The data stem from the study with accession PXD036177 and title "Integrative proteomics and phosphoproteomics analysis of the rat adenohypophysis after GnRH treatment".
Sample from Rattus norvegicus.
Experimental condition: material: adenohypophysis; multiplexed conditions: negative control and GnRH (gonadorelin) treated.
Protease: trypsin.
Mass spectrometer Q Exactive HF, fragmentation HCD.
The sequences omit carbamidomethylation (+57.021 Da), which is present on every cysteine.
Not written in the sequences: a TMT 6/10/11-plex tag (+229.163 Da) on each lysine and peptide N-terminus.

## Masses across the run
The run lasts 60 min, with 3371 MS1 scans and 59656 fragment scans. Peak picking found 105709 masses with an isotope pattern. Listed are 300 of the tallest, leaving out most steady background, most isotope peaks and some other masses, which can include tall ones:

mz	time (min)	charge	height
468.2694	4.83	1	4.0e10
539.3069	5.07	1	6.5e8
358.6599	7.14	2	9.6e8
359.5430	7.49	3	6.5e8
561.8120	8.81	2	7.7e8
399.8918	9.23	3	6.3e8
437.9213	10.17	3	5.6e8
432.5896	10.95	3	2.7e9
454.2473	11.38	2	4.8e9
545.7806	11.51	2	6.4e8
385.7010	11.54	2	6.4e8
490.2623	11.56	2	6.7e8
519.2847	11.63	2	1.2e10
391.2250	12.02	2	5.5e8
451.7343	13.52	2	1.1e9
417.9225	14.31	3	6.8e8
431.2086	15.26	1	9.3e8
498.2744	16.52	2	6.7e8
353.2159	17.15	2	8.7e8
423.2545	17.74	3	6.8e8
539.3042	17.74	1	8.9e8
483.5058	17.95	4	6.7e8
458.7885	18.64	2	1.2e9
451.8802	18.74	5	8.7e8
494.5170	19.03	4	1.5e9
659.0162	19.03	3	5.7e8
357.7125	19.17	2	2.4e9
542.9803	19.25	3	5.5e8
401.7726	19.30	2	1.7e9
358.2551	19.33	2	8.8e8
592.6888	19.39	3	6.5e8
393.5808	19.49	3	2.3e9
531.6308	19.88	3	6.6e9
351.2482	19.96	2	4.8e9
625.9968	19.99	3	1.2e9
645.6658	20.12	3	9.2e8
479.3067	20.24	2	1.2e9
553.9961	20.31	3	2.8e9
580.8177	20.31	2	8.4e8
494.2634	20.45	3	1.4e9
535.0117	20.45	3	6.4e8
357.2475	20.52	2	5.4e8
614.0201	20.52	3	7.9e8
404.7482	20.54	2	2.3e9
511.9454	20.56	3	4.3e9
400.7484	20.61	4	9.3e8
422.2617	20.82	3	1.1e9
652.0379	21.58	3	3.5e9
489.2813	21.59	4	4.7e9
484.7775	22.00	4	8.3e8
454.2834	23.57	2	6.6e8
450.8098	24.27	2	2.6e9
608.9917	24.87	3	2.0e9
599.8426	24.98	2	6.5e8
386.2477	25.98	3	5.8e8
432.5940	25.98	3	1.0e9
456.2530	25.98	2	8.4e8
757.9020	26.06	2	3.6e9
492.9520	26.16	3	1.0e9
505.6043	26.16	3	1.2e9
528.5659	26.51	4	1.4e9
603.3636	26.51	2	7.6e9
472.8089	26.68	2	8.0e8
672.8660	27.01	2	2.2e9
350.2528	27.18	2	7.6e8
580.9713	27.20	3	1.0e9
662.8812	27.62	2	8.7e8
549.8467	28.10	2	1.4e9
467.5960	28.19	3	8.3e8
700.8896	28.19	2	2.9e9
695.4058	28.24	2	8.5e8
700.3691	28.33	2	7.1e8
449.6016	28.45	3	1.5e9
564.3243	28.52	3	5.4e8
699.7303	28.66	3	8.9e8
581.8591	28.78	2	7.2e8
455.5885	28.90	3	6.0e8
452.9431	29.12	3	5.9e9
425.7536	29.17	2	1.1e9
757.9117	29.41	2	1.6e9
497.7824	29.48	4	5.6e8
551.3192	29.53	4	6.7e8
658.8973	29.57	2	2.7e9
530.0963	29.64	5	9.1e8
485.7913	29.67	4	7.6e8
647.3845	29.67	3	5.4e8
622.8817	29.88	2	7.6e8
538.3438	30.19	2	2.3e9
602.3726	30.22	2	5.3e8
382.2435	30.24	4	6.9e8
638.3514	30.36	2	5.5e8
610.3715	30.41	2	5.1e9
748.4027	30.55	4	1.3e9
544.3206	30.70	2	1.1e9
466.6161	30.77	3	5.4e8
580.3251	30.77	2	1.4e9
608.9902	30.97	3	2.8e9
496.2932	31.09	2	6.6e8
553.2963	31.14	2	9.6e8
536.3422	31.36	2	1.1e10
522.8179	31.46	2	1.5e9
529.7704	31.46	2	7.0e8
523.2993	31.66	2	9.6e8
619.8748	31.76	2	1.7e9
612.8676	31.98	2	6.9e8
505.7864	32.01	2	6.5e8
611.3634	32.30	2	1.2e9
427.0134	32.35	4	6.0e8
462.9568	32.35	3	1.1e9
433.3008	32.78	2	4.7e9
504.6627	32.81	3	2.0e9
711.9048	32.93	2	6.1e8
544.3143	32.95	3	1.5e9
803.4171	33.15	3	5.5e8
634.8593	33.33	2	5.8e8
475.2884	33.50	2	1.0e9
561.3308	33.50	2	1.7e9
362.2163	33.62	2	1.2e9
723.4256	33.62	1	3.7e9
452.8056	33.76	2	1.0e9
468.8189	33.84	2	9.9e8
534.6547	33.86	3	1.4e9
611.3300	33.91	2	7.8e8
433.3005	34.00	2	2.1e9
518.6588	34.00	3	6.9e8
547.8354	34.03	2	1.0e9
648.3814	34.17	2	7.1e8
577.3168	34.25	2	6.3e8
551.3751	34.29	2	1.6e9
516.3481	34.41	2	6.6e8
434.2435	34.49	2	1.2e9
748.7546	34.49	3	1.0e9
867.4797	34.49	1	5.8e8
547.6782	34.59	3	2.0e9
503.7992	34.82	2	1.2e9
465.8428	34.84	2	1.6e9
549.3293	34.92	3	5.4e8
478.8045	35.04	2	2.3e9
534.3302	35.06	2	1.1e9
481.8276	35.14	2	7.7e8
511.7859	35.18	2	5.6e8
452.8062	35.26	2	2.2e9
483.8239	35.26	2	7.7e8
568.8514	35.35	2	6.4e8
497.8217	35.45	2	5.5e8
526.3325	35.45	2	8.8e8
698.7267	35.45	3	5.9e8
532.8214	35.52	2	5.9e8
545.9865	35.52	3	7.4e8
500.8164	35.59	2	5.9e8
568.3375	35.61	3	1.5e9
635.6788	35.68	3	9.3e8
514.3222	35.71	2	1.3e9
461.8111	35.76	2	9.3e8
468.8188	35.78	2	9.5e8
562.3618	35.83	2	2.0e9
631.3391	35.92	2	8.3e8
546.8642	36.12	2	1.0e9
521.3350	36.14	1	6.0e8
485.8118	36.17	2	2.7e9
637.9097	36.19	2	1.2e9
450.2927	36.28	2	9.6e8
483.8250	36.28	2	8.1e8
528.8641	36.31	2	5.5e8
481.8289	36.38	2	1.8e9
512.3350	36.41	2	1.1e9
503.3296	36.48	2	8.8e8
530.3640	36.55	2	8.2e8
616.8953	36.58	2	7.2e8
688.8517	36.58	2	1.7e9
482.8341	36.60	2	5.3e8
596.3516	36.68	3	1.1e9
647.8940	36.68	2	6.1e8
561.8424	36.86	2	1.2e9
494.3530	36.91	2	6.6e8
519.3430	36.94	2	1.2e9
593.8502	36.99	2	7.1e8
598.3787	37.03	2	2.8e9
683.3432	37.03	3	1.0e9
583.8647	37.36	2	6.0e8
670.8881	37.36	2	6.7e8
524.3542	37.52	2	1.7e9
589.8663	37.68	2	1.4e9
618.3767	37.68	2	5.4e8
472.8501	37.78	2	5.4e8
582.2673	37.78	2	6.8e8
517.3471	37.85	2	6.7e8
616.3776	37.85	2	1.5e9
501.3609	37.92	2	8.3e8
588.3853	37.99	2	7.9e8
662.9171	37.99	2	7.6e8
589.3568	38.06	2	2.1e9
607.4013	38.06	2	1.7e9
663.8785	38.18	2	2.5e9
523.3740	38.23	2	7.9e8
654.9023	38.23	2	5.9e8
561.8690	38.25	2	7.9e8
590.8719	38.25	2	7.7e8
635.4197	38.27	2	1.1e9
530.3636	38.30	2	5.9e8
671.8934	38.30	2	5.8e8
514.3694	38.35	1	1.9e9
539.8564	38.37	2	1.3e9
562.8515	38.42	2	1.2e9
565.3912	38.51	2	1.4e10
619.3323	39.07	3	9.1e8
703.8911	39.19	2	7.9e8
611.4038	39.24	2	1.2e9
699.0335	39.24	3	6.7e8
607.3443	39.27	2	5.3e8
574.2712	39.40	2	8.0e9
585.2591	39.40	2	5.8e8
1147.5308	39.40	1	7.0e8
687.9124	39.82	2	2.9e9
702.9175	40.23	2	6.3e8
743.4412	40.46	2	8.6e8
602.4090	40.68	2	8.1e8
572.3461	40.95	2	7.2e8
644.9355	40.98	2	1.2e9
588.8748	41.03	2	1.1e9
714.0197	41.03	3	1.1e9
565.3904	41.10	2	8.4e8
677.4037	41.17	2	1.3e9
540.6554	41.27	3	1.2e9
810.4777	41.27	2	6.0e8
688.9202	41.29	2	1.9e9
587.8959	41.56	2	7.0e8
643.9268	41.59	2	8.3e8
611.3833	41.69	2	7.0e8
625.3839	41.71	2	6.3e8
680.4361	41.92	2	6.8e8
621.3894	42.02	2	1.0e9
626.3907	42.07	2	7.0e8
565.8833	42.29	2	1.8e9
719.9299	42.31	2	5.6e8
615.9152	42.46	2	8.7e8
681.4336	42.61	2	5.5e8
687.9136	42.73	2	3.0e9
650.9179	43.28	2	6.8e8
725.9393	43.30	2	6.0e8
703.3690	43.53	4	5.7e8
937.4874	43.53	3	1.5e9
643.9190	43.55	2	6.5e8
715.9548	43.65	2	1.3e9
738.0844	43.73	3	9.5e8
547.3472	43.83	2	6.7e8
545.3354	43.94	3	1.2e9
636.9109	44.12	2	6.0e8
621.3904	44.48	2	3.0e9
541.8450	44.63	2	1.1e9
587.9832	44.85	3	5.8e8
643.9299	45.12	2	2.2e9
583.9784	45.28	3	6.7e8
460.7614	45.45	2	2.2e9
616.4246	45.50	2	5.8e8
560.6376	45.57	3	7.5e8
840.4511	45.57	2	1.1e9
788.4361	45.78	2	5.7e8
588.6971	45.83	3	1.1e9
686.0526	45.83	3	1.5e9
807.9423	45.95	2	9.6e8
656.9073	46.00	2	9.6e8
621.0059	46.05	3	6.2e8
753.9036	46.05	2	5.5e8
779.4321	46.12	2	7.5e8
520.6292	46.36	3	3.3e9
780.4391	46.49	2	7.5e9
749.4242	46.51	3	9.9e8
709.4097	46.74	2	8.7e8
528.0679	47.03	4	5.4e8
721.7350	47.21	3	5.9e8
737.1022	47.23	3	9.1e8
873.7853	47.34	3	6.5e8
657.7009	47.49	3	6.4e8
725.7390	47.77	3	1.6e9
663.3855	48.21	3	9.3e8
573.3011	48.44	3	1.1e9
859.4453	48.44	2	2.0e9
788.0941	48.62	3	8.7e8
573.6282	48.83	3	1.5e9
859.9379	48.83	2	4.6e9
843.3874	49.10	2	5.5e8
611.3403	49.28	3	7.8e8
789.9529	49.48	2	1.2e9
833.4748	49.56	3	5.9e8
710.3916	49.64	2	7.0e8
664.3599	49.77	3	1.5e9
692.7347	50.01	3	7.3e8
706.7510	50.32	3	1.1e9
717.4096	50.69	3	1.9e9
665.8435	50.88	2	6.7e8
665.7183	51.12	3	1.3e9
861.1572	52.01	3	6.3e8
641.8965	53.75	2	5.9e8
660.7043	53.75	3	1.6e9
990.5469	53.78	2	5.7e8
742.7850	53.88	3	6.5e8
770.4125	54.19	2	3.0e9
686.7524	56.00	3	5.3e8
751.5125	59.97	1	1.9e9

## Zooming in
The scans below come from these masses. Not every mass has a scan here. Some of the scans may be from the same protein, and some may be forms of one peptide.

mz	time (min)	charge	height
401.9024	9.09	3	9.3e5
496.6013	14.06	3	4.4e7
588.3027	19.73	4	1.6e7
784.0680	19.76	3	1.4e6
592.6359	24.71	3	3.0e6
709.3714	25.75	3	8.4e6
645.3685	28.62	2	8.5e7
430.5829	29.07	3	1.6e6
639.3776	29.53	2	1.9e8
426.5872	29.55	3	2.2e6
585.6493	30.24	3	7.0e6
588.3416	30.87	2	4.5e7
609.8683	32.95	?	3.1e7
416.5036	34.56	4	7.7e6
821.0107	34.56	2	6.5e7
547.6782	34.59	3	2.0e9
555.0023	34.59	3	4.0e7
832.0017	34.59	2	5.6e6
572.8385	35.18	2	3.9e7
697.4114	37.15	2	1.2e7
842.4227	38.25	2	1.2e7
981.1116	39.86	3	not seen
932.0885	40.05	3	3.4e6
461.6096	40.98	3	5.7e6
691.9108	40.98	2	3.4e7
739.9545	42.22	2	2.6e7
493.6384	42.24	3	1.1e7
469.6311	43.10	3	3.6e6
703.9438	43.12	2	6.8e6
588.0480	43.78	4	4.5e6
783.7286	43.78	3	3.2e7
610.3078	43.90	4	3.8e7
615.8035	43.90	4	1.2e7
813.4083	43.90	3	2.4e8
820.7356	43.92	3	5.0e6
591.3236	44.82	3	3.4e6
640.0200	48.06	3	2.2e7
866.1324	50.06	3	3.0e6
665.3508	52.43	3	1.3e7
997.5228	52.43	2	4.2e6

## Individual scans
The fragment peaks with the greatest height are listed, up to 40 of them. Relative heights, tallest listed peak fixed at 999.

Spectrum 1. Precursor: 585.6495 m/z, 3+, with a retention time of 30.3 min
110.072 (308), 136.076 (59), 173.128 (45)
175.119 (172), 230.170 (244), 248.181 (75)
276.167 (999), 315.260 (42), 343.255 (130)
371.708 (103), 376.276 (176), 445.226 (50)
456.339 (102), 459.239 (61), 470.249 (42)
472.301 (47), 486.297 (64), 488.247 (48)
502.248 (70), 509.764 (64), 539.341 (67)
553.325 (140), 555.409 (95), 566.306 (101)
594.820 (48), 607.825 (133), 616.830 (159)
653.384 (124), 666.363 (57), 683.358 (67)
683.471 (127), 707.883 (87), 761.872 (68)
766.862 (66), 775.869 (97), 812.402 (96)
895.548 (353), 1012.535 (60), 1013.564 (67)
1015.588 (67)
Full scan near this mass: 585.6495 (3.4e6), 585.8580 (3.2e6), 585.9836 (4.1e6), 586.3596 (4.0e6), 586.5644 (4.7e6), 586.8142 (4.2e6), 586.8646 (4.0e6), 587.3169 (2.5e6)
Peptide call: IFHDM[Oxidation]NVNYK
Probability correct: 99%
Source protein: Glutaredoxin-2, mitochondrial (Glrx2, Q6AXW1)
Ion assignments: 110.072 (imm. H), 136.076 (imm. Y), 230.170 (cleaved tag), 315.260 (a1), 343.255 (b1), 371.708 (b4++), 376.276 (y1), 445.226 (b5++), 502.248 (b6++), 539.341 (y2), 653.384 (y3)

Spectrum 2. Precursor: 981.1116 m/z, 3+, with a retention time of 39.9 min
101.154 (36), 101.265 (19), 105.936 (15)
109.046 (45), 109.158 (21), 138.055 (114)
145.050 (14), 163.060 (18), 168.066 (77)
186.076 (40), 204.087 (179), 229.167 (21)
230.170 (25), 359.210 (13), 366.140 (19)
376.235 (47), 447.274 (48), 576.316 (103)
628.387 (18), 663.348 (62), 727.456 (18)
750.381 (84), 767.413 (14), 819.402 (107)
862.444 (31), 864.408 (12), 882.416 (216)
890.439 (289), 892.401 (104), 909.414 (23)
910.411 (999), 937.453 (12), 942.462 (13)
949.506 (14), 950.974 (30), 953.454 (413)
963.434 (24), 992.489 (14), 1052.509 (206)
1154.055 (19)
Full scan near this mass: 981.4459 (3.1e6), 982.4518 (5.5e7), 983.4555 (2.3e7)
Peptide call: ELGVVMYNCSCLAR carrying about 1038 Da of N-glycan of unsettled composition, taking the precursor as the M+2 isotope peak
Probability correct: 90%
Source protein: 5'-3' exonuclease PLD3 (Pld3, Q5FVH2)
Ion assignments: 138.055 (ox HexNAc fragment), 168.066 (ox HexNAc-2H2O), 186.076 (ox HexNAc-H2O), 204.087 (ox HexNAc), 230.170 (cleaved tag), 359.210 (b1), 366.140 (ox HexHexNAc), 628.387 (b4), 727.456 (b5), 950.974 (Y0++), 1052.509 (Y1++), 1154.055 (Y2++)

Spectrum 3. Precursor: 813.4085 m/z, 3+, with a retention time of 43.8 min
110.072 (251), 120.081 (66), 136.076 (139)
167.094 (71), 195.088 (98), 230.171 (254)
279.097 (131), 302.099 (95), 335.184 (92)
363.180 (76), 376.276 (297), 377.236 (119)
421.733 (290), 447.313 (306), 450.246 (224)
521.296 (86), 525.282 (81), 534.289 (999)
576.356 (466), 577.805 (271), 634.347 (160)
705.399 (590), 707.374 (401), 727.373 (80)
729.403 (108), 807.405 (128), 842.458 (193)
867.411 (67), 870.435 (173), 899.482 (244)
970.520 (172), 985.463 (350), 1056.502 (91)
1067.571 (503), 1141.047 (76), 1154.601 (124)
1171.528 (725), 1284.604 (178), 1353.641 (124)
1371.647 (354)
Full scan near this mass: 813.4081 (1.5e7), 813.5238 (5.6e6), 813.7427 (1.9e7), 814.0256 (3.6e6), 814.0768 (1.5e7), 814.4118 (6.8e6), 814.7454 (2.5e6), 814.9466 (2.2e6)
Peptide call: FSGWYDADLSPAGHEEAK
Probability correct: 99%
Source protein: Phosphoglycerate mutase 1 (Pgam1, P25113)
Ion assignments: 110.072 (imm. H), 120.081 (imm. F), 136.076 (imm. Y), 167.094 (internal-GH-CO), 195.088 (internal-GH), 230.171 (cleaved tag), 279.097 (internal-YD), 302.099 (internal-DAD), 363.180 (internal-PAGH), 376.276 (y1), 377.236 (b1), 421.733 (y5++), 447.313 (y2), 450.246 (y6++), 521.296 (b3), 525.282 (y8-H2O++), 534.289 (y8++), 576.356 (y3), 577.805 (y9++), 634.347 (y10++), 705.399 (y4), 707.374 (b4), 727.373 (y12++), 807.405 (precursor-H2O+++), 842.458 (y5), 867.411 (b14++), 870.435 (b5), 899.482 (y6), 970.520 (y7), 985.463 (b6), 1056.502 (b7), 1067.571 (y8), 1154.601 (y9), 1171.528 (b8), 1284.604 (b9), 1353.641 (b10-H2O), 1371.647 (b10)

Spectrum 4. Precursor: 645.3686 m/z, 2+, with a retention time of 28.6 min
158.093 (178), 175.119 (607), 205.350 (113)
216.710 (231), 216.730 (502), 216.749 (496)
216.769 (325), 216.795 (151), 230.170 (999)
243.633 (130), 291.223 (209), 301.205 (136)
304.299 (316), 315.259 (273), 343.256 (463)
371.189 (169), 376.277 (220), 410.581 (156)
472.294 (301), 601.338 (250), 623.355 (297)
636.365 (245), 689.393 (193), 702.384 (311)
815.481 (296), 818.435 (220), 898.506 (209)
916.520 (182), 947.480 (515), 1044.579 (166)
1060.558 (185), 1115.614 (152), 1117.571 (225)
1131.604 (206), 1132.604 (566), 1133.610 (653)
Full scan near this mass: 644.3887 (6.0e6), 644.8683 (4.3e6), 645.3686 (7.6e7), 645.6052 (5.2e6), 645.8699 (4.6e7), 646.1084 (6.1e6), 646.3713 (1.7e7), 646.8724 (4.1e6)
Peptide call: IEETITQAR
Probability correct: 99%
Source protein: Voltage-dependent calcium channel subunit alpha-2/delta-1 (Cacna2d1, P54290)
Ion assignments: 158.093 (y1-NH3), 175.119 (y1), 230.170 (cleaved tag), 315.259 (a1), 343.256 (b1), 472.294 (b2), 601.338 (b3), 636.365 (precursor-H2O++), 689.393 (y6), 702.384 (b4), 818.435 (y7), 898.506 (b6-H2O), 916.520 (b6), 947.480 (y8), 1044.579 (b7), 1115.614 (b8)

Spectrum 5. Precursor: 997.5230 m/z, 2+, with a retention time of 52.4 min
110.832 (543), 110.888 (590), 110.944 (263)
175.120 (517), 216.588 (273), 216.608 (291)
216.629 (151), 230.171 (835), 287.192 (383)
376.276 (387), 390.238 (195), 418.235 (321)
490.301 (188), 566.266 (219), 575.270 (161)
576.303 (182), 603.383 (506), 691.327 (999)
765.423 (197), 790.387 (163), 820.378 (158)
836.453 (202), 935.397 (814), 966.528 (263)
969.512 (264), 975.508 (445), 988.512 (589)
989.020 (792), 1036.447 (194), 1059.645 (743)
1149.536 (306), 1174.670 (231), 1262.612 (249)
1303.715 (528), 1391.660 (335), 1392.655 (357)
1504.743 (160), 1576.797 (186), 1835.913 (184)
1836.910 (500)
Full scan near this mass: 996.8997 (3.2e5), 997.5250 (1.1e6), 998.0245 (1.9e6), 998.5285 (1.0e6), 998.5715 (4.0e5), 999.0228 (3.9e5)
Peptide call: GMGTDEDTLIEILTTR
Probability correct: 99%
Source protein: Annexin A3 (Anxa3, P14669)
Ion assignments: 175.120 (y1), 230.171 (cleaved tag), 287.192 (b1), 390.238 (a2), 418.235 (b2), 490.301 (y4), 576.303 (b4), 603.383 (y5), 691.327 (b5), 820.378 (b6), 935.397 (b7), 988.512 (precursor-H2O++), 989.020 (precursor-NH3++), 1036.447 (b8), 1059.645 (y9), 1149.536 (b9), 1174.670 (y10), 1262.612 (b10), 1303.715 (y11), 1391.660 (b11), 1392.655 (b11 isotope), 1504.743 (b12), 1576.797 (y14)

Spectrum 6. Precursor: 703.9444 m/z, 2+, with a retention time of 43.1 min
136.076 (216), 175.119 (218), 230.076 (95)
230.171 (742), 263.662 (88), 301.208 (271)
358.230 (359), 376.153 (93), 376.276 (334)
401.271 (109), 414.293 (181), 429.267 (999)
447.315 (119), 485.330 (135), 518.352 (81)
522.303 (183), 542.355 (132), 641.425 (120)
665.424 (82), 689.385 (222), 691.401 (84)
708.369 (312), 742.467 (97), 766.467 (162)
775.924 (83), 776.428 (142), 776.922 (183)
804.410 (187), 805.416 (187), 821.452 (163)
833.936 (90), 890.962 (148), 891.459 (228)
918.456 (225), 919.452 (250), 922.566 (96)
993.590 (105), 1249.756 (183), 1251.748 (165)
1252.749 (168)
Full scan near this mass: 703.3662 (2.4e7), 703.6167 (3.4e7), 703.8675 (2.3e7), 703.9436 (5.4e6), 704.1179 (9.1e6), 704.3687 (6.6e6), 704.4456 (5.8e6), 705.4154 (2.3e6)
Peptide call: ALAGVTFAAK
Probability correct: 99%
Source protein: BAR/IMD domain-containing adapter protein 2 (Baiap2, Q6GMN2)
Ion assignments: 230.171 (cleaved tag), 301.208 (b1), 376.276 (y1), 414.293 (b2), 447.315 (y2), 485.330 (b3), 518.352 (y3), 542.355 (b4), 641.425 (b5), 665.424 (y4), 742.467 (b6), 766.467 (y5), 922.566 (y7), 993.590 (y8)
Probably co-isolated: QAPYDNLNDKDQELGEYLAR, charge 4, m/z 703.37; its peaks: 175.119 (y1), 429.267 (b2), 522.303 (y4), 689.385 (b4), 708.369 (y6), 804.410 (b5), 821.452 (y7), 918.456 (b6)

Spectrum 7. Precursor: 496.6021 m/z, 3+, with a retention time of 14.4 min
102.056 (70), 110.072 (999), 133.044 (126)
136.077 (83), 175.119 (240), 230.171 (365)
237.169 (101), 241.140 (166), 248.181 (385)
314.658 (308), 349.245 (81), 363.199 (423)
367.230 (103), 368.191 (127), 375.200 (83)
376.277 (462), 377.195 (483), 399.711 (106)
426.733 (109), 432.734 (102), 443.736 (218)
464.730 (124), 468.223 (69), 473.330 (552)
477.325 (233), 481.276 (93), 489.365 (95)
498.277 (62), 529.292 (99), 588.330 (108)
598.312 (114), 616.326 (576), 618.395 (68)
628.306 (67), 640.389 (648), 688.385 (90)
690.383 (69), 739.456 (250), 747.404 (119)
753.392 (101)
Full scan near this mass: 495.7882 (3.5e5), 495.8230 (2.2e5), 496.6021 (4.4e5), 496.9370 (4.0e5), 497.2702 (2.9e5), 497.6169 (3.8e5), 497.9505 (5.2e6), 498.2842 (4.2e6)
Peptide call: HNM[Oxidation]LGGCPK
Probability correct: 99%
Source protein: Glutathione S-transferase class-mu 26 kDa isozyme (P08515, Schistosoma japonicum)
Ion assignments: 110.072 (imm. H), 133.044 (imm. C(cam)), 230.171 (cleaved tag), 237.169 (y2++), 241.140 (b2++), 314.658 (b3++), 367.230 (b1), 376.277 (y1), 399.711 (b5++), 473.330 (y2), 481.276 (b2), 628.306 (b3), 690.383 (y4), 747.404 (y5)

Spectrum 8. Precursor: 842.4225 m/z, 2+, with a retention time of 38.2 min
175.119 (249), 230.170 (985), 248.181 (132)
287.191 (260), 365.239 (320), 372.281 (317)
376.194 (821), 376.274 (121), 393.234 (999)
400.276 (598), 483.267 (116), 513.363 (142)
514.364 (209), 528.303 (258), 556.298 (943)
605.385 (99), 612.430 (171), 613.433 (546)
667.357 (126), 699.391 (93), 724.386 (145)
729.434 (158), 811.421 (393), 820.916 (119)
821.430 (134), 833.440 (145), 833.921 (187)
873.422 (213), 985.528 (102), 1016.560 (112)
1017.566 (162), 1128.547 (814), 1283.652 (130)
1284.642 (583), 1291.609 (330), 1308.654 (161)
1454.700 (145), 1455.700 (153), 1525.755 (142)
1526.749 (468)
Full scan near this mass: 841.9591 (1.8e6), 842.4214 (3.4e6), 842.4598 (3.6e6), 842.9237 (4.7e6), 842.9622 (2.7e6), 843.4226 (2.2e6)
Peptide call: YYPASPWVDNSR
Probability correct: 99%
Source protein: Voltage-dependent calcium channel subunit alpha-2/delta-1 (Cacna2d1, P54290)
Ion assignments: 175.119 (y1), 230.170 (cleaved tag), 365.239 (a1), 376.194 (y3), 393.234 (b1), 528.303 (a2), 556.298 (b2), 724.386 (b4), 811.421 (b5), 873.422 (y7), 1128.547 (y10), 1291.609 (y11), 1308.654 (b9)

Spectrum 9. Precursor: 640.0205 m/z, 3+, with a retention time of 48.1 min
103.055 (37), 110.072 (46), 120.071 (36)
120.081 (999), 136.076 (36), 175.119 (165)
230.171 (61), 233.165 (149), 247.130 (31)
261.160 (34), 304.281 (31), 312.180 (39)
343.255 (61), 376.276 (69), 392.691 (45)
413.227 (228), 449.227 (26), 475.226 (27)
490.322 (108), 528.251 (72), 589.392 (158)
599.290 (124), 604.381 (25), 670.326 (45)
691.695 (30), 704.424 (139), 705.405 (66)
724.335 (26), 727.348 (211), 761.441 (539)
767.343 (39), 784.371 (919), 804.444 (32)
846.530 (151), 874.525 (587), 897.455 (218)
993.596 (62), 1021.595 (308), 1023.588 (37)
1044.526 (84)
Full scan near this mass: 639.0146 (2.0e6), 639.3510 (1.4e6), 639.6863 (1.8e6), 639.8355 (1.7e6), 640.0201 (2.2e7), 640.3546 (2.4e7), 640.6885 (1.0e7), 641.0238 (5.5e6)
Peptide call: IFVN[Deamidated]GIFIGGAADTHR
Probability correct: 99%
Source protein: Glutaredoxin-2, mitochondrial (Glrx2, Q6AXW1)
Ion assignments: 110.072 (imm. H), 120.081 (imm. F), 175.119 (y1), 230.171 (cleaved tag), 233.165 (internal-IF-CO), 261.160 (internal-IF), 312.180 (y2), 343.255 (b1), 392.691 (y8++), 413.227 (y3), 449.227 (y9++), 490.322 (b2), 528.251 (y4), 589.392 (b3), 599.290 (y5), 670.326 (y6), 704.424 (b4), 727.348 (y7), 761.441 (b5), 767.343 (y8-NH3), 784.371 (y8), 846.530 (a6), 874.525 (b6), 897.455 (y9), 993.596 (a7), 1021.595 (b7), 1044.526 (y10)

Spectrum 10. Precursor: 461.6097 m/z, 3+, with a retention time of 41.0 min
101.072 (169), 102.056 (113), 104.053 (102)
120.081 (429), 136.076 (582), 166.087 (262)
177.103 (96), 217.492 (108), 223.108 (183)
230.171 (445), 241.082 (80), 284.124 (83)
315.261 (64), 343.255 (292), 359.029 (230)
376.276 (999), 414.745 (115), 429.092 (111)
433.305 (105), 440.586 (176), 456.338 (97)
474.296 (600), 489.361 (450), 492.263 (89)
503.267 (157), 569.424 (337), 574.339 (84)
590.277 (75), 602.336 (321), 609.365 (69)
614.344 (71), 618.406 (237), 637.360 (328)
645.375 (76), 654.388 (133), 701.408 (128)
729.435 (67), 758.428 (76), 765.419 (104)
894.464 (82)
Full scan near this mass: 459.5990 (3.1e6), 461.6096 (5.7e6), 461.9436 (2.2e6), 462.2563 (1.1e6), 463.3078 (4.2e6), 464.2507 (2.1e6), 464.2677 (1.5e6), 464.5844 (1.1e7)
Peptide call: LMYQELK
Probability correct: 99%
Source protein: 5'-3' exonuclease PLD3 (Pld3, Q5FVH2)
Ion assignments: 101.072 (imm. Q), 102.056 (imm. E), 104.053 (imm. M), 136.076 (imm. Y), 230.171 (cleaved tag), 315.261 (a1), 343.255 (b1), 376.276 (y1), 474.296 (b2), 489.361 (y2), 609.365 (a3), 618.406 (y3), 637.360 (b3), 729.435 (y4-NH3), 765.419 (b4), 894.464 (b5)

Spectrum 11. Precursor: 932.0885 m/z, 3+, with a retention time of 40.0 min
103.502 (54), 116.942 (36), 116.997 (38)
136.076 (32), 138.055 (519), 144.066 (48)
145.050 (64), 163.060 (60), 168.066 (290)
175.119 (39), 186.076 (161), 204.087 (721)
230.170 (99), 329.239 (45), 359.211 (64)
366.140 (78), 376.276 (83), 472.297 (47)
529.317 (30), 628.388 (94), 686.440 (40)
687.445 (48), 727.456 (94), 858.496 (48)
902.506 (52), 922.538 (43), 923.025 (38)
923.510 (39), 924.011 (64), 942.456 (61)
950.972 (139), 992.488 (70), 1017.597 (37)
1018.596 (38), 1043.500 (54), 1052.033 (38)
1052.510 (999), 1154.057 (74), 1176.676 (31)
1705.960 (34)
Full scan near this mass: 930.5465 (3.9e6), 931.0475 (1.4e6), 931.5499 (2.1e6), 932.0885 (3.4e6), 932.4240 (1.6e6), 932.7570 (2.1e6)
Peptide call: ELGVVMYN[Glycan:HexNAc2Hex3]CSCLAR via the M+1 peak
Probability correct: 90%
Source protein: 5'-3' exonuclease PLD3 (Pld3, Q5FVH2)
Ion assignments: 136.076 (imm. Y), 138.055 (ox HexNAc fragment), 144.066 (ox HexNAc fragment), 168.066 (ox HexNAc-2H2O), 175.119 (y1), 186.076 (ox HexNAc-H2O), 204.087 (ox HexNAc), 230.170 (cleaved tag), 359.211 (b1), 366.140 (ox HexHexNAc), 472.297 (b2), 529.317 (b3), 628.388 (b4), 727.456 (b5), 858.496 (b6), 950.972 (Y0++), 1052.510 (Y1++), 1154.057 (Y2++)

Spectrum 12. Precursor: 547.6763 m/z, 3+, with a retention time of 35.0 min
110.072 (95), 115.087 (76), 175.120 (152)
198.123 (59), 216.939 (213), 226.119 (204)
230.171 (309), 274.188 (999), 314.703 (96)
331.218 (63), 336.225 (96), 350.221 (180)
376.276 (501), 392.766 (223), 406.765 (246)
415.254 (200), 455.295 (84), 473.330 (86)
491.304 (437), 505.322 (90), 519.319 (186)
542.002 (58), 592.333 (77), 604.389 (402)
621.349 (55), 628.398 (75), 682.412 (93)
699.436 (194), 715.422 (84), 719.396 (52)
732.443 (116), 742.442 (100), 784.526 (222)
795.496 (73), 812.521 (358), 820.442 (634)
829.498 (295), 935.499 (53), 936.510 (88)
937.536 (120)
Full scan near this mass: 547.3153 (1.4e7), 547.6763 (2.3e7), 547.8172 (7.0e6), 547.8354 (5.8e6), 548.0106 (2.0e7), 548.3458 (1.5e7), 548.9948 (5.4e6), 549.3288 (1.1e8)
Peptide call: RIEAIPQIDK
Probability correct: 99%
Source protein: Glutathione S-transferase class-mu 26 kDa isozyme (P08515, Schistosoma japonicum)
Ion assignments: 198.123 (internal-PQ-CO), 226.119 (internal-PQ), 230.171 (cleaved tag), 314.703 (b3++), 350.221 (b4++), 376.276 (y1), 406.765 (b5++), 415.254 (y5++), 455.295 (b6++), 491.304 (y2), 519.319 (b7++), 542.002 (precursor-NH3+++), 604.389 (y3), 628.398 (b3), 682.412 (b4-NH3), 699.436 (b4), 715.422 (y4-NH3), 732.443 (y4), 784.526 (a5), 795.496 (b5-NH3), 812.521 (b5), 829.498 (y5)

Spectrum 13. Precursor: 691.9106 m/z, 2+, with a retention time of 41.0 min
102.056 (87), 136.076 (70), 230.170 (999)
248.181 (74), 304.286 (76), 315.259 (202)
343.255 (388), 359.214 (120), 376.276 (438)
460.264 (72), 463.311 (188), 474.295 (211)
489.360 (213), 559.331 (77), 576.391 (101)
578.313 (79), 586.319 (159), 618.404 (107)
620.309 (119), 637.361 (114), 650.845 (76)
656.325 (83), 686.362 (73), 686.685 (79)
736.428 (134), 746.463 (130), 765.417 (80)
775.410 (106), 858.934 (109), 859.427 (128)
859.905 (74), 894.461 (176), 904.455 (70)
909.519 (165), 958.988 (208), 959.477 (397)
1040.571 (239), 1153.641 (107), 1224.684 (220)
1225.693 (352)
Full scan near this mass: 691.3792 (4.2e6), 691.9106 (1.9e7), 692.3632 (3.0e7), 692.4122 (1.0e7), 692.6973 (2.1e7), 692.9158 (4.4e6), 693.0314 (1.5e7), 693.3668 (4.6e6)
Same neutral mass as scan 10, in a different charge state and at about the same time. The peaks in common include scan 10's b1, b2, b3, b4, b5, y1, y2 and y3.
Peptide call: LMYQELK
Probability correct: 99%
Source protein: 5'-3' exonuclease PLD3 (Pld3, Q5FVH2)
Ion assignments: 102.056 (imm. E), 136.076 (imm. Y), 230.170 (cleaved tag), 315.259 (a1), 343.255 (b1), 376.276 (y1), 474.295 (b2), 489.360 (y2), 618.404 (y3), 637.361 (b3), 746.463 (y4), 765.417 (b4), 894.461 (b5), 909.519 (y5), 1040.571 (y6)

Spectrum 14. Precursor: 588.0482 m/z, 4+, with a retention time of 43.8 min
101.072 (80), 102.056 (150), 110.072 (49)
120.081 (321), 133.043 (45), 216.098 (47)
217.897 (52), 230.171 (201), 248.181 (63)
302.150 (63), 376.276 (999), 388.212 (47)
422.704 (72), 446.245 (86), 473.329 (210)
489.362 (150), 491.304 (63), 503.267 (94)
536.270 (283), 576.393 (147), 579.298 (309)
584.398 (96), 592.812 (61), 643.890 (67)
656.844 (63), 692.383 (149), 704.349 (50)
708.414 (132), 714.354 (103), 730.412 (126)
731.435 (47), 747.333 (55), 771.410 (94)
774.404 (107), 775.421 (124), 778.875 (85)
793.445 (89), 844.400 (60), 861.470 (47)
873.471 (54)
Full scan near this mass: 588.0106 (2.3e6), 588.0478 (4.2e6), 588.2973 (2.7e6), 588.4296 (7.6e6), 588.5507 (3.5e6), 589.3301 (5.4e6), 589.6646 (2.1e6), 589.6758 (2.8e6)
Peptide call: no peptide assigned

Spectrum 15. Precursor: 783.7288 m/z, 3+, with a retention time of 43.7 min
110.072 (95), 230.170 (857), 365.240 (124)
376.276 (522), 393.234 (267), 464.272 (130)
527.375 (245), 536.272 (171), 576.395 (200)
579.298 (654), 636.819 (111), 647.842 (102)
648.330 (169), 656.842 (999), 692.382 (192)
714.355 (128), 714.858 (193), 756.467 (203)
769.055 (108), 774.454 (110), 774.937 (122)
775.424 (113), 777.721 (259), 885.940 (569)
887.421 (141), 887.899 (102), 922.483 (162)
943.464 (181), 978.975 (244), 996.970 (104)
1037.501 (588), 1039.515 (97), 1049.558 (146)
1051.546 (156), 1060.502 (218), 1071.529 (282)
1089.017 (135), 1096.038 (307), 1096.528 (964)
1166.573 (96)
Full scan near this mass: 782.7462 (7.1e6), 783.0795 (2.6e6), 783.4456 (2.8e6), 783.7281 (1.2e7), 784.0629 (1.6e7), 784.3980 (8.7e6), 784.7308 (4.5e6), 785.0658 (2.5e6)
Peptide call: no confident match

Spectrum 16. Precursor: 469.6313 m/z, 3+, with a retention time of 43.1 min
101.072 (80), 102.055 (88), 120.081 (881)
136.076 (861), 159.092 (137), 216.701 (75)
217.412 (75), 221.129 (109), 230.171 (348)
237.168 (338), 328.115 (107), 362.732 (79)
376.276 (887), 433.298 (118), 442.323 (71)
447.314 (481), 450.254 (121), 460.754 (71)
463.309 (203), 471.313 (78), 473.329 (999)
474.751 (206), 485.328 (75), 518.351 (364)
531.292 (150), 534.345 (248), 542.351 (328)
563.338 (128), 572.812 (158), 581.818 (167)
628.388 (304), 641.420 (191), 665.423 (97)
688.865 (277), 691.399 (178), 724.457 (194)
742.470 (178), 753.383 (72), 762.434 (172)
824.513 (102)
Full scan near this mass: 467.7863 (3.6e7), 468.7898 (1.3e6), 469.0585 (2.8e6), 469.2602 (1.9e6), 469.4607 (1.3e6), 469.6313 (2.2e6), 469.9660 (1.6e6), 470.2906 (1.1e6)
The same neutral mass as scan 6, at another charge and at about the same time. Shared peaks include that scan's b3, b4, b5, b6, y1, y2, y3 and y4.
Peptide call: ALAGVTFAAK
Probability correct: 99%
Source protein: BAR/IMD domain-containing adapter protein 2 (Baiap2, Q6GMN2)
Ion assignments: 120.081 (imm. F), 230.171 (cleaved tag), 376.276 (y1), 447.314 (y2), 485.328 (b3), 518.351 (y3), 542.351 (b4), 641.420 (b5), 665.423 (y4), 724.457 (b6-H2O), 742.470 (b6)

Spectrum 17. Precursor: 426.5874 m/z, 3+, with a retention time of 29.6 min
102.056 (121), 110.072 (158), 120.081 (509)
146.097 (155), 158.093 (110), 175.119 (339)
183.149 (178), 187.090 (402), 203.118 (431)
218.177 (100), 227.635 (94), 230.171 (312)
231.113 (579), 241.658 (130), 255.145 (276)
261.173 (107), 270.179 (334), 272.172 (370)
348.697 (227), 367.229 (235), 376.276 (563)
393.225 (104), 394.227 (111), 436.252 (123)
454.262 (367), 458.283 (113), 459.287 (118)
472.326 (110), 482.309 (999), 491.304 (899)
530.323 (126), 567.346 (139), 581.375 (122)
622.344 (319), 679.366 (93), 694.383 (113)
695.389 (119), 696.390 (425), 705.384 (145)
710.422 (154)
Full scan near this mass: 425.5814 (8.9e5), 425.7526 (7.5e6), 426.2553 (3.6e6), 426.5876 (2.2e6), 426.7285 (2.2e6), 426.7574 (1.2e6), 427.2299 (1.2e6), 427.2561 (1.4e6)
Peptide call: LTQSM[Oxidation]AIIR
Probability correct: 90%
Source protein: Glutathione S-transferase class-mu 26 kDa isozyme (P08515, Schistosoma japonicum)
Ion assignments: 158.093 (y1-NH3), 175.119 (y1), 230.171 (cleaved tag), 472.326 (y4)

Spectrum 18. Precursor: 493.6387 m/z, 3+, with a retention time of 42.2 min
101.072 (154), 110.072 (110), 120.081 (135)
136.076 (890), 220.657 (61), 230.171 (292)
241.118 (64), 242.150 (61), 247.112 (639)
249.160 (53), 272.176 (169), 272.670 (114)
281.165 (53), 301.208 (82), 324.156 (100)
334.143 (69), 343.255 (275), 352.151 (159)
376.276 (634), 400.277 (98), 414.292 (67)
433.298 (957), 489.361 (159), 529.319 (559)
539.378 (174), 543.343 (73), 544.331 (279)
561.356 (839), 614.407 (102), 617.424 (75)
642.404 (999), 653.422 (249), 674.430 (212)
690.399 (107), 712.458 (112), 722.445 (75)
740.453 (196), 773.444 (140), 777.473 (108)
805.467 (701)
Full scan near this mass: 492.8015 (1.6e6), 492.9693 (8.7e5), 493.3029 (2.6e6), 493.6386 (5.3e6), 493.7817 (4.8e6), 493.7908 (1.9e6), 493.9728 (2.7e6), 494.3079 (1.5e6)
Peptide call: AVELYIQGK
Probability correct: 99%
Source protein: Voltage-dependent calcium channel subunit alpha-2/delta-1 (Cacna2d1, P54290)
Ion assignments: 101.072 (imm. Q), 136.076 (imm. Y), 230.171 (cleaved tag), 242.150 (internal-IQ), 272.670 (y3-NH3++), 301.208 (b1), 376.276 (y1), 400.277 (b2), 433.298 (y2), 529.319 (b3), 543.343 (y3-H2O), 544.331 (y3-NH3), 561.356 (y3), 614.407 (a4), 642.404 (b4), 777.473 (a5), 805.467 (b5)

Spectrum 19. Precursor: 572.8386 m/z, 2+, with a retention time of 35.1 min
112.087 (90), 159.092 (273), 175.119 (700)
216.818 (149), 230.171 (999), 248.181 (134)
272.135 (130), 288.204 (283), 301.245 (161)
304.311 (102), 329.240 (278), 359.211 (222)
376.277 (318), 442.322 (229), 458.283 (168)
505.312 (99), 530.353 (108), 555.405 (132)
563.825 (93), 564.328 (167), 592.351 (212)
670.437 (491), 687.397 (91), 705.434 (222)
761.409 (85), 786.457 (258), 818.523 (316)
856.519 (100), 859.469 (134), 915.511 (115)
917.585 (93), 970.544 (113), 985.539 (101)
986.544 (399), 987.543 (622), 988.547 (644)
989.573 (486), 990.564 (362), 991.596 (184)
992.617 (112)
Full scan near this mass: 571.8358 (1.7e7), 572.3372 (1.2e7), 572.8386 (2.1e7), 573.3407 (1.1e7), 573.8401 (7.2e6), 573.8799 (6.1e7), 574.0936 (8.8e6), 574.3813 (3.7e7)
Peptide call: EVIVWNR
Probability correct: 95%
Source protein: Golgi-resident adenosine 3',5'-bisphosphate 3'-phosphatase (Bpnt2, D4AD37)
Ion assignments: 112.087 (imm. R-NH3), 159.092 (imm. W), 175.119 (y1), 230.171 (cleaved tag), 272.135 (y2-NH3), 359.211 (b1), 458.283 (b2), 563.825 (precursor-H2O++), 564.328 (precursor-NH3++), 670.437 (b4), 687.397 (y5), 786.457 (y6), 856.519 (b5), 970.544 (b6)

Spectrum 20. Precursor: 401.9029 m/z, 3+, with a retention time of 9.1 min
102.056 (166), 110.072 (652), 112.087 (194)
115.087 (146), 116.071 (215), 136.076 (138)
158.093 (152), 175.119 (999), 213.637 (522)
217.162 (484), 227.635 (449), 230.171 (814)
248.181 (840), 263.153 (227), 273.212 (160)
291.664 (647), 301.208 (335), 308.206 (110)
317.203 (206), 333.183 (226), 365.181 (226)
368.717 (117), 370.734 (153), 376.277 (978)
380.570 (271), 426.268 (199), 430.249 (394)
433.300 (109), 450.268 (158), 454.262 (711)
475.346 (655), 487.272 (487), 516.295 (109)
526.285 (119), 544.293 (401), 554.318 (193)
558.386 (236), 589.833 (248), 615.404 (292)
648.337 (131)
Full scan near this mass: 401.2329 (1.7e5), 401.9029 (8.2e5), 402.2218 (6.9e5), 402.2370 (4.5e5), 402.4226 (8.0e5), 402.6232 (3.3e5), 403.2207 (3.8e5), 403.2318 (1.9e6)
Peptide call: SHAGM[Oxidation]VK
Probability correct: 99%
Source protein: Golgi-resident adenosine 3',5'-bisphosphate 3'-phosphatase (Bpnt2, D4AD37)
Ion assignments: 110.072 (imm. H), 227.635 (b2++), 230.171 (cleaved tag), 263.153 (b3++), 291.664 (b4++), 317.203 (b1), 365.181 (b5++), 376.277 (y1), 380.570 (precursor-CH4SO+++), 426.268 (a2), 454.262 (b2), 475.346 (y2), 558.386 (y3-CH4SO), 615.404 (y4-CH4SO)

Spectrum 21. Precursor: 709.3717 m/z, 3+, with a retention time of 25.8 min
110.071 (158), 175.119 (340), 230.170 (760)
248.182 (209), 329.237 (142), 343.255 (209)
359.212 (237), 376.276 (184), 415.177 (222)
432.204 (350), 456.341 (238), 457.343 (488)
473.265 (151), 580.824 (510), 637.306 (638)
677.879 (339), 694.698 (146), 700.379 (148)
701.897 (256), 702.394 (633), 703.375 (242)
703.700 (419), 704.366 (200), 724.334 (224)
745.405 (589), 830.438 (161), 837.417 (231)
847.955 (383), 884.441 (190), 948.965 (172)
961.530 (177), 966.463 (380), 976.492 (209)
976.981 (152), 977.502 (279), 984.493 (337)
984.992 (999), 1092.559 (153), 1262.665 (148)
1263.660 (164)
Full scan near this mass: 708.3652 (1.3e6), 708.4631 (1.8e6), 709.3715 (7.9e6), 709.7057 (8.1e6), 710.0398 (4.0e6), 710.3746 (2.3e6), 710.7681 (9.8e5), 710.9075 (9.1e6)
Peptide call: EYDSLEAQTAKPCR
Probability correct: 99%
Source protein: Growth differentiation factor 1 (Cers1, Q1HL14)
Ion assignments: 175.119 (y1), 230.170 (cleaved tag), 359.212 (b1), 415.177 (y3-NH3), 432.204 (y3), 580.824 (y8++), 637.306 (b3), 701.897 (y10++), 703.375 (precursor-H2O+++), 703.700 (precursor-NH3+++), 724.334 (b4), 745.405 (y11++), 837.417 (b5), 847.955 (b11++), 884.441 (y13++), 966.463 (b6), 976.492 (b13++)

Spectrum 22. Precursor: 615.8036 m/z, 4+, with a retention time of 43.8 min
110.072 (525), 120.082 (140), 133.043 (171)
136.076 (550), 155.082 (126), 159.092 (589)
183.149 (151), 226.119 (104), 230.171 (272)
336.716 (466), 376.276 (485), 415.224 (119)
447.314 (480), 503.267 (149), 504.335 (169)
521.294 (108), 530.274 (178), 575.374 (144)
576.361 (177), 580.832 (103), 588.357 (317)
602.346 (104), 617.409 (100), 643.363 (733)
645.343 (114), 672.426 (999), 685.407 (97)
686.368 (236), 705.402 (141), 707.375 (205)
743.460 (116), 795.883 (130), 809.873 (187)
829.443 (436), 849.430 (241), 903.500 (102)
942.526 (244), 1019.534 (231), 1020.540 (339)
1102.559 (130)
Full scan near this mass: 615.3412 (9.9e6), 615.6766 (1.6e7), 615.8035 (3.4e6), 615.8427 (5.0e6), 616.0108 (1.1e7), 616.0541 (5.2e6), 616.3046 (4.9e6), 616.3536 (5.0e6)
Peptide call: FSGWYDADLSPAGHEEAK with a sodium ion in place of a proton (+21.982 Da) (unlocalised)
Probability correct: 40%
Other possibilities: other 60%
Source protein: Phosphoglycerate mutase 1 (Pgam1, P25113), if the peptide is right
Ion assignments: 110.072 (imm. H), 120.082 (imm. F), 136.076 (imm. Y), 159.092 (imm. W), 226.119 (internal-PAG), 230.171 (cleaved tag), 376.276 (y1), 447.314 (y2), 521.294 (b3), 576.361 (y3), 705.402 (y4), 707.375 (b4), 795.883 (y13++)

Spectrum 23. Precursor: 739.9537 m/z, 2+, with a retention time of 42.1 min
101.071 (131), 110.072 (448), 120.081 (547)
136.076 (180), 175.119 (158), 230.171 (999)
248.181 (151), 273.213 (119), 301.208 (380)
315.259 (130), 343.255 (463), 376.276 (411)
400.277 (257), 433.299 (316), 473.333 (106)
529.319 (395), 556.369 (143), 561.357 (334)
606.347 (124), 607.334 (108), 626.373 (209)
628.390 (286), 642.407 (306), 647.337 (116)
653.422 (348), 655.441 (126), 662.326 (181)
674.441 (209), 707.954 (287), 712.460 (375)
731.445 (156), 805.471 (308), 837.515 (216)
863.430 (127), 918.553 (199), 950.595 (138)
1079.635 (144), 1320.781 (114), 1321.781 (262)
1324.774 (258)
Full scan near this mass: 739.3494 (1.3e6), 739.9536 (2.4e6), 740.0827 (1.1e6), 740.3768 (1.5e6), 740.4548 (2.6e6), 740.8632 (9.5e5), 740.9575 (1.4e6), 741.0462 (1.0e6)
Same neutral mass as scan 18, at another charge and at about the same time. Recurring here: scan 18's b1, b2, b3, b4, b5, y1, y2 and y3.
Peptide call: AVELYIQGK
Probability correct: 99%
Source protein: Voltage-dependent calcium channel subunit alpha-2/delta-1 (Cacna2d1, P54290)
Ion assignments: 101.071 (imm. Q), 136.076 (imm. Y), 230.171 (cleaved tag), 273.213 (a1), 301.208 (b1), 376.276 (y1), 400.277 (b2), 433.299 (y2), 529.319 (b3), 561.357 (y3), 642.407 (b4), 674.441 (y4), 731.445 (precursor-NH3++), 805.471 (b5), 837.515 (y5), 918.553 (b6), 950.595 (y6), 1079.635 (y7)

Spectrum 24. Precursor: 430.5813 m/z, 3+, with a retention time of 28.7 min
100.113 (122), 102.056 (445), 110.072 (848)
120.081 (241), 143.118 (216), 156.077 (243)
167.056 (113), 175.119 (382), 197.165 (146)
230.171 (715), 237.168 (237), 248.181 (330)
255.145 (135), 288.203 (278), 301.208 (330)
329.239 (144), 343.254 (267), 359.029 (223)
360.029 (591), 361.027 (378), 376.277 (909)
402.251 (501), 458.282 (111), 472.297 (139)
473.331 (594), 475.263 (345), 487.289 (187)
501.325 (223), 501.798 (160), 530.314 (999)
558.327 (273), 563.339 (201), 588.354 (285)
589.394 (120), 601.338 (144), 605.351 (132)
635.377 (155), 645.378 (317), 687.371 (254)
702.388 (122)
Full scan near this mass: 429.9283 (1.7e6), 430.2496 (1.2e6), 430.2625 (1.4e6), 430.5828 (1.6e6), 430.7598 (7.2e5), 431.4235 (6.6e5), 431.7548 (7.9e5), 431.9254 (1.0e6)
The same neutral mass as scan 4, at another charge and at about the same time. Recurring here: scan 4's b1, b2, b3, b4 and y1.
Peptide call: IEETITQAR
Probability correct: 90%
Source protein: Voltage-dependent calcium channel subunit alpha-2/delta-1 (Cacna2d1, P54290)
Ion assignments: 102.056 (imm. E), 175.119 (y1), 230.171 (cleaved tag), 343.254 (b1), 472.297 (b2), 475.263 (y4), 601.338 (b3), 702.388 (b4)

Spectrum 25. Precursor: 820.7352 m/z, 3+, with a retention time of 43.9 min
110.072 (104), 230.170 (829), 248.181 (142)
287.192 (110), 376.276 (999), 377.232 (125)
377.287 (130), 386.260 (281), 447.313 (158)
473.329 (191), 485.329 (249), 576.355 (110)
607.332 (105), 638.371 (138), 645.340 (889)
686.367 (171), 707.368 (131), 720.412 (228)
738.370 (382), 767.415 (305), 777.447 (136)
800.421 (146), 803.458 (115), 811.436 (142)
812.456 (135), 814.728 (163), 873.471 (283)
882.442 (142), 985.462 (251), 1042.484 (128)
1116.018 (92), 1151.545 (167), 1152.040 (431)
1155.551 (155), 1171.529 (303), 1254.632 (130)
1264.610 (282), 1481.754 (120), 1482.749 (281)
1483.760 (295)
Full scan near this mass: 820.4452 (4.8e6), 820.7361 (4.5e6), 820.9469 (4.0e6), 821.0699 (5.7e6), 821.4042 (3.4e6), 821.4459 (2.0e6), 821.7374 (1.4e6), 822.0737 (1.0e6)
Peptide call: unassigned

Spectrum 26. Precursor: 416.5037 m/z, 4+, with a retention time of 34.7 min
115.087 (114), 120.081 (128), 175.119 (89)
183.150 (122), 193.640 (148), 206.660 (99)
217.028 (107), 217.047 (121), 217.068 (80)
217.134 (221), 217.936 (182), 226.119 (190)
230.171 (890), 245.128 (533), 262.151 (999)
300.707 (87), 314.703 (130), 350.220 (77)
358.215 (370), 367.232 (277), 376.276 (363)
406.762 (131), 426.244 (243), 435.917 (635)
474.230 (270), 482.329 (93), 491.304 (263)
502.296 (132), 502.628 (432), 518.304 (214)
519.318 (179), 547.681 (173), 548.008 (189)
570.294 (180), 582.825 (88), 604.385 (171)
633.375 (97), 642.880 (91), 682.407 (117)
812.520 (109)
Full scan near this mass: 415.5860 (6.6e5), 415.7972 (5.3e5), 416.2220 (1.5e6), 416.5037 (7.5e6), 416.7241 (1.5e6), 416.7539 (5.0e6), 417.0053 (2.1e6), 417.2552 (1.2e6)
Against scan 12, the neutral mass is about 21.98 Da heavier. The peaks in common include scan 12's b3++, b4++, b5, b5++, b7++ and y1. Shifted by that mass, divided by the ion's charge: that scan's y5++ to 426.244.
Peptide call: RIEAIPQIDK with a sodium ion in place of a proton (+21.982 Da); the site is not settled
Probability correct: 90%
Source protein: Glutathione S-transferase class-mu 26 kDa isozyme (P08515, Schistosoma japonicum)
Ion assignments: 193.640 (b1++), 230.171 (cleaved tag), 314.703 (b3++), 350.220 (b4++), 376.276 (y1), 406.762 (b5++), 426.244 (y5++), 482.329 (b2-NH3), 518.304 (y7++), 519.318 (b7++), 582.825 (y8++), 682.407 (b4-NH3), 812.520 (b5)

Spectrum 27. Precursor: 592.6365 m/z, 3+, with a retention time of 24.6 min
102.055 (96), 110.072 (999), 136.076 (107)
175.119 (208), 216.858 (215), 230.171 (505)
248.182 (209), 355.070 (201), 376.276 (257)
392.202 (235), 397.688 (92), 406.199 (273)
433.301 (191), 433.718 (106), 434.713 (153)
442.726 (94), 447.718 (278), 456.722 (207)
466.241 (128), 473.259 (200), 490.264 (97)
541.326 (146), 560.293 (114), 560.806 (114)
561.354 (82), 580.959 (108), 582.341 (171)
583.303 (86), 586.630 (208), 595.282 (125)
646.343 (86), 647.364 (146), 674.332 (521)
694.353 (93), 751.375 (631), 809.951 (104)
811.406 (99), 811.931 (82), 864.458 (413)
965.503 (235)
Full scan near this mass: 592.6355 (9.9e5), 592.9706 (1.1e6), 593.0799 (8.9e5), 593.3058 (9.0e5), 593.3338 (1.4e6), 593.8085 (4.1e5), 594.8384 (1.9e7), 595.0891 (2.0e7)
Peptide call: QDSNHTIGVEFGSR
Probability correct: 99%
Source protein: Ras-related protein Rab-4B (Rab4b, P51146)
Ion assignments: 102.055 (imm. E), 110.072 (imm. H), 175.119 (y1), 230.171 (cleaved tag), 397.688 (b5-NH3++), 406.199 (b5++), 447.718 (b6-H2O++), 456.722 (b6++), 466.241 (y4), 473.259 (b2), 560.293 (b3), 586.630 (precursor-H2O+++), 595.282 (y5), 674.332 (b4), 694.353 (y6), 751.375 (y7), 864.458 (y8), 965.503 (y9)

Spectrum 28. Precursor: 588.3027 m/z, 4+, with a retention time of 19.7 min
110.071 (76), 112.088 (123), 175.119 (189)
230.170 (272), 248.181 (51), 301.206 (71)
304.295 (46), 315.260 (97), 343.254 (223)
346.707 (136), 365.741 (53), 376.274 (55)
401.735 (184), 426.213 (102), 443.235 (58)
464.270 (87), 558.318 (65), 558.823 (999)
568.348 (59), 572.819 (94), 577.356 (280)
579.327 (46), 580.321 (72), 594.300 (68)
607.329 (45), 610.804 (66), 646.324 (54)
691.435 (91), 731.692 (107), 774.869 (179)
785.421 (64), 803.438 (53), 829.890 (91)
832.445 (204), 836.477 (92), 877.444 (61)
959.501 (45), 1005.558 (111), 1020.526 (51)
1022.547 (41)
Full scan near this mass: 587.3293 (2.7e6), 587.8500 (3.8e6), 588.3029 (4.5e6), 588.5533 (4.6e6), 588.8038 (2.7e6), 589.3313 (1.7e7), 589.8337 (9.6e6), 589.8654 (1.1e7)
Peptide call: TSIRDPCAGPVCDCKR
Probability correct: 90%
Source protein: Voltage-dependent calcium channel subunit alpha-2/delta-1 (Cacna2d1, P54290)
Ion assignments: 112.088 (imm. R-NH3), 175.119 (y1), 230.170 (cleaved tag), 346.707 (y3++), 401.735 (b5++), 594.300 (b9++), 610.804 (y8++), 646.324 (y9++), 774.869 (y11++), 785.421 (b5-NH3), 829.890 (b13++)

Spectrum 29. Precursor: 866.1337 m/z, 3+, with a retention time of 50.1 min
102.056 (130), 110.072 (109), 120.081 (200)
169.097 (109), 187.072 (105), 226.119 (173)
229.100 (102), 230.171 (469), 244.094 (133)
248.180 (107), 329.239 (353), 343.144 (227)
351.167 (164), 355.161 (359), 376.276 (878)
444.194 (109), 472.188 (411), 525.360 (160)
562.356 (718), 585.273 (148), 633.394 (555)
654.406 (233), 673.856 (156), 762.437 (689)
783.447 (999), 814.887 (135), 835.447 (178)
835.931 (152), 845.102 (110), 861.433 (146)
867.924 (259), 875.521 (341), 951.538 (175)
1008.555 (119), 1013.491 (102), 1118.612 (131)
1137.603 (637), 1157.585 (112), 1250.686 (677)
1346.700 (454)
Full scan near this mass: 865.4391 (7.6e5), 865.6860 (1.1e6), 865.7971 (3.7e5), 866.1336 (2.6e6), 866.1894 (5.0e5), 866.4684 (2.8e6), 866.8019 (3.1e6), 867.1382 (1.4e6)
Peptide call: VPVEEPAGELPMNEIEAWK
Probability correct: 99%
Source protein: 5'-3' exonuclease PLD3 (Pld3, Q5FVH2)
Ion assignments: 102.056 (imm. E), 169.097 (internal-PA), 187.072 (internal-GE), 226.119 (internal-PAG), 229.100 (internal-PM), 230.171 (cleaved tag), 244.094 (internal-NE), 329.239 (b1), 343.144 (internal-PMN), 355.161 (internal-EPAG), 376.276 (y1), 472.188 (internal-PMNE), 525.360 (b3), 562.356 (y2), 585.273 (internal-PMNEI), 633.394 (y3), 654.406 (b4), 673.856 (y9++), 762.437 (y4), 783.447 (b5), 875.521 (y5), 951.538 (b7), 1008.555 (b8), 1118.612 (y7), 1137.603 (b9), 1250.686 (b10), 1346.700 (y9)

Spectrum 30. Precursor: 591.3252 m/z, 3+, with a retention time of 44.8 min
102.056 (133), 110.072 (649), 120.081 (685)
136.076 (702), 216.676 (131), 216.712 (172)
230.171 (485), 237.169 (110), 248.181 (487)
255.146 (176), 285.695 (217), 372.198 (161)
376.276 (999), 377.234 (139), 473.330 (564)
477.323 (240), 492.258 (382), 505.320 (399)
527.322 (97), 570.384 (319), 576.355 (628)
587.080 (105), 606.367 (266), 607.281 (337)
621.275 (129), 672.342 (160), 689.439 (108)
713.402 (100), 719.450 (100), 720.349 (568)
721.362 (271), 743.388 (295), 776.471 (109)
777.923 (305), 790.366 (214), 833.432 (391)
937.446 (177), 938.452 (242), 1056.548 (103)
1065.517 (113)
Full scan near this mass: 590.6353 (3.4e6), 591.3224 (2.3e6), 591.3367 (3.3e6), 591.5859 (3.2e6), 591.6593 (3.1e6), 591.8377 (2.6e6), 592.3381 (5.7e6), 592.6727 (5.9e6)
Peptide call: M[Oxidation]DEVLYSIAEK
Probability correct: 99%
Source protein: N-terminal amino-acid N(alpha)-acetyltransferase NatA (Txnl4a, A0A0G2K7P4)
Ion assignments: 102.056 (imm. E), 136.076 (imm. Y), 230.171 (cleaved tag), 376.276 (y1), 505.320 (y2), 576.355 (y3), 621.275 (b3), 689.439 (y4), 720.349 (b4), 776.471 (y5), 833.432 (b5), 1065.517 (b7-H2O)

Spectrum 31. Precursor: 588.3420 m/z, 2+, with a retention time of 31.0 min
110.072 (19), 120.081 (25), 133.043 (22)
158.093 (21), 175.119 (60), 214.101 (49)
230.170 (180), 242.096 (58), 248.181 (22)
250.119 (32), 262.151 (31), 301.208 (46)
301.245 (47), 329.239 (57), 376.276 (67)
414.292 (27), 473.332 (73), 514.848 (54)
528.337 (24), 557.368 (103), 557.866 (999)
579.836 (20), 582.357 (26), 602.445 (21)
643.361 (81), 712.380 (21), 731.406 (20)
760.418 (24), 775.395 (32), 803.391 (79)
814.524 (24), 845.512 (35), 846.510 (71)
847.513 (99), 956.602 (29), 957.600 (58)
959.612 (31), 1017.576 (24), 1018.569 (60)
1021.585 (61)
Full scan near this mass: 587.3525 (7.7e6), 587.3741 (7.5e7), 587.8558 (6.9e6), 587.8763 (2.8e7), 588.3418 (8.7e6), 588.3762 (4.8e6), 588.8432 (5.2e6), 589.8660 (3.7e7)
Peptide call: NTPAFLAGR
Probability correct: 90%
Source protein: Annexin A3 (Anxa3, P14669)
Ion assignments: 120.081 (imm. F), 158.093 (y1-NH3), 175.119 (y1), 230.170 (cleaved tag), 579.836 (precursor-NH3++), 731.406 (y7), 760.418 (b5)

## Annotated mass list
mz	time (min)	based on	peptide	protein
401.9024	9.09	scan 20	SHAGM[Oxidation]VK	Bpnt2
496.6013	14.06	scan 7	HNM[Oxidation]LGGCPK	Glutathione S-transferase class-mu 26 kDa isozyme (P08515)
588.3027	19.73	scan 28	TSIRDPCAGPVCDCKR	Cacna2d1
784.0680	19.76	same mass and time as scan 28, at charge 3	TSIRDPCAGPVCDCKR	Cacna2d1
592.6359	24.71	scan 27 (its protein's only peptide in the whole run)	QDSNHTIGVEFGSR	Rab4b (rests on one peptide)
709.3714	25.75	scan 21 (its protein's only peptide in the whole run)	EYDSLEAQTAKPCR	Cers1 (rests on one peptide)
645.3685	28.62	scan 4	IEETITQAR	Cacna2d1
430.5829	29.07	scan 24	IEETITQAR	Cacna2d1
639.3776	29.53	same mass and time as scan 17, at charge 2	LTQSM[Oxidation]AIIR	Glutathione S-transferase class-mu 26 kDa isozyme (P08515)
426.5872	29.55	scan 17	LTQSM[Oxidation]AIIR	Glutathione S-transferase class-mu 26 kDa isozyme (P08515)
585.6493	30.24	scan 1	IFHDM[Oxidation]NVNYK	Glrx2
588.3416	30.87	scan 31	NTPAFLAGR	Anxa3
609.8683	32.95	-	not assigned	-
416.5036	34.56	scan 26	RIEAIPQIDK with a sodium ion in place of a proton (+21.982 Da) (unlocalised)	Glutathione S-transferase class-mu 26 kDa isozyme (P08515)
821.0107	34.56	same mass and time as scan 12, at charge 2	RIEAIPQIDK	Glutathione S-transferase class-mu 26 kDa isozyme (P08515)
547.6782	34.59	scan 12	RIEAIPQIDK	Glutathione S-transferase class-mu 26 kDa isozyme (P08515)
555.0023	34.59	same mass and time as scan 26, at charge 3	RIEAIPQIDK with a sodium ion in place of a proton (+21.982 Da); the site is not settled	Glutathione S-transferase class-mu 26 kDa isozyme (P08515)
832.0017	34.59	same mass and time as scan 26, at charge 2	RIEAIPQIDK plus a sodium ion in place of a proton (+21.982 Da), site not determined	Glutathione S-transferase class-mu 26 kDa isozyme (P08515)
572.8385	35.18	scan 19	EVIVWNR	Bpnt2
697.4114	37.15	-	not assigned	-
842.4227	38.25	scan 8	YYPASPWVDNSR	Cacna2d1
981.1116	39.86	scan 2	ELGVVMYNCSCLAR plus an N-glycan near 1038 Da; its composition is open, taking the precursor as the M+2 isotope peak	Pld3
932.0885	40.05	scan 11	ELGVVMYN[Glycan:HexNAc2Hex3]CSCLAR via the M+1 peak	Pld3
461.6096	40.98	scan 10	LMYQELK	Pld3
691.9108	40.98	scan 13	LMYQELK	Pld3
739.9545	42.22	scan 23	AVELYIQGK	Cacna2d1
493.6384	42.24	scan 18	AVELYIQGK	Cacna2d1
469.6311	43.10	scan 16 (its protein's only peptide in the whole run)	ALAGVTFAAK	Baiap2 (rests on one peptide)
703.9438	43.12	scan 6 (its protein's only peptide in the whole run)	ALAGVTFAAK	Baiap2 (rests on one peptide)
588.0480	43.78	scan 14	not assigned	-
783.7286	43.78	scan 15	not assigned	-
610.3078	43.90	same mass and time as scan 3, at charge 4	FSGWYDADLSPAGHEEAK	Pgam1
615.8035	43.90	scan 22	FSGWYDADLSPAGHEEAK with a sodium ion in place of a proton (+21.982 Da); the site is not settled (only a guess)	Pgam1, if the peptide is right
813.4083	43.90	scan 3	FSGWYDADLSPAGHEEAK	Pgam1
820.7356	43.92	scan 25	not assigned	-
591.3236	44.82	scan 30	M[Oxidation]DEVLYSIAEK	Txnl4a
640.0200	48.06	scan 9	IFVN[Deamidated]GIFIGGAADTHR	Glrx2
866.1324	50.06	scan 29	VPVEEPAGELPMNEIEAWK	Pld3
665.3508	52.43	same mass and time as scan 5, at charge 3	GMGTDEDTLIEILTTR	Anxa3
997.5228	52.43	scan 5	GMGTDEDTLIEILTTR	Anxa3

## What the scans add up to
- Scans 1 and 9: 2 peptides of Glutaredoxin-2, mitochondrial (Glrx2, Q6AXW1). These scans cover residues 79-88 and 117-132 of its 157 residues.
- Scans 2, 10, 11, 13 and 29: 3 peptides of 5'-3' exonuclease PLD3 (Pld3, Q5FVH2). These scans cover residues 5-30 and 227-240 of its 488 residues.
- Scans 4, 8, 18, 23, 24 and 28: 4 peptides of Voltage-dependent calcium channel subunit alpha-2/delta-1 (Cacna2d1, P54290). These scans cover residues 216-227, 616-624, 785-793 and 816-831 of its 1091 residues.
- Scans 5 and 31: 2 peptides of Annexin A3 (Anxa3, P14669). These scans cover residues 106-121 and 250-258 of its 324 residues.
- Scans 7, 12, 17 and 26: 3 peptides of Glutathione S-transferase class-mu 26 kDa isozyme (P08515, Schistosoma japonicum). These scans cover residues 65-73, 79-87 and 182-191 of its 218 residues.
- Scans 19 and 20: 2 peptides of Golgi-resident adenosine 3',5'-bisphosphate 3'-phosphatase (Bpnt2, D4AD37). These scans cover residues 140-146 and 242-248 of its 356 residues.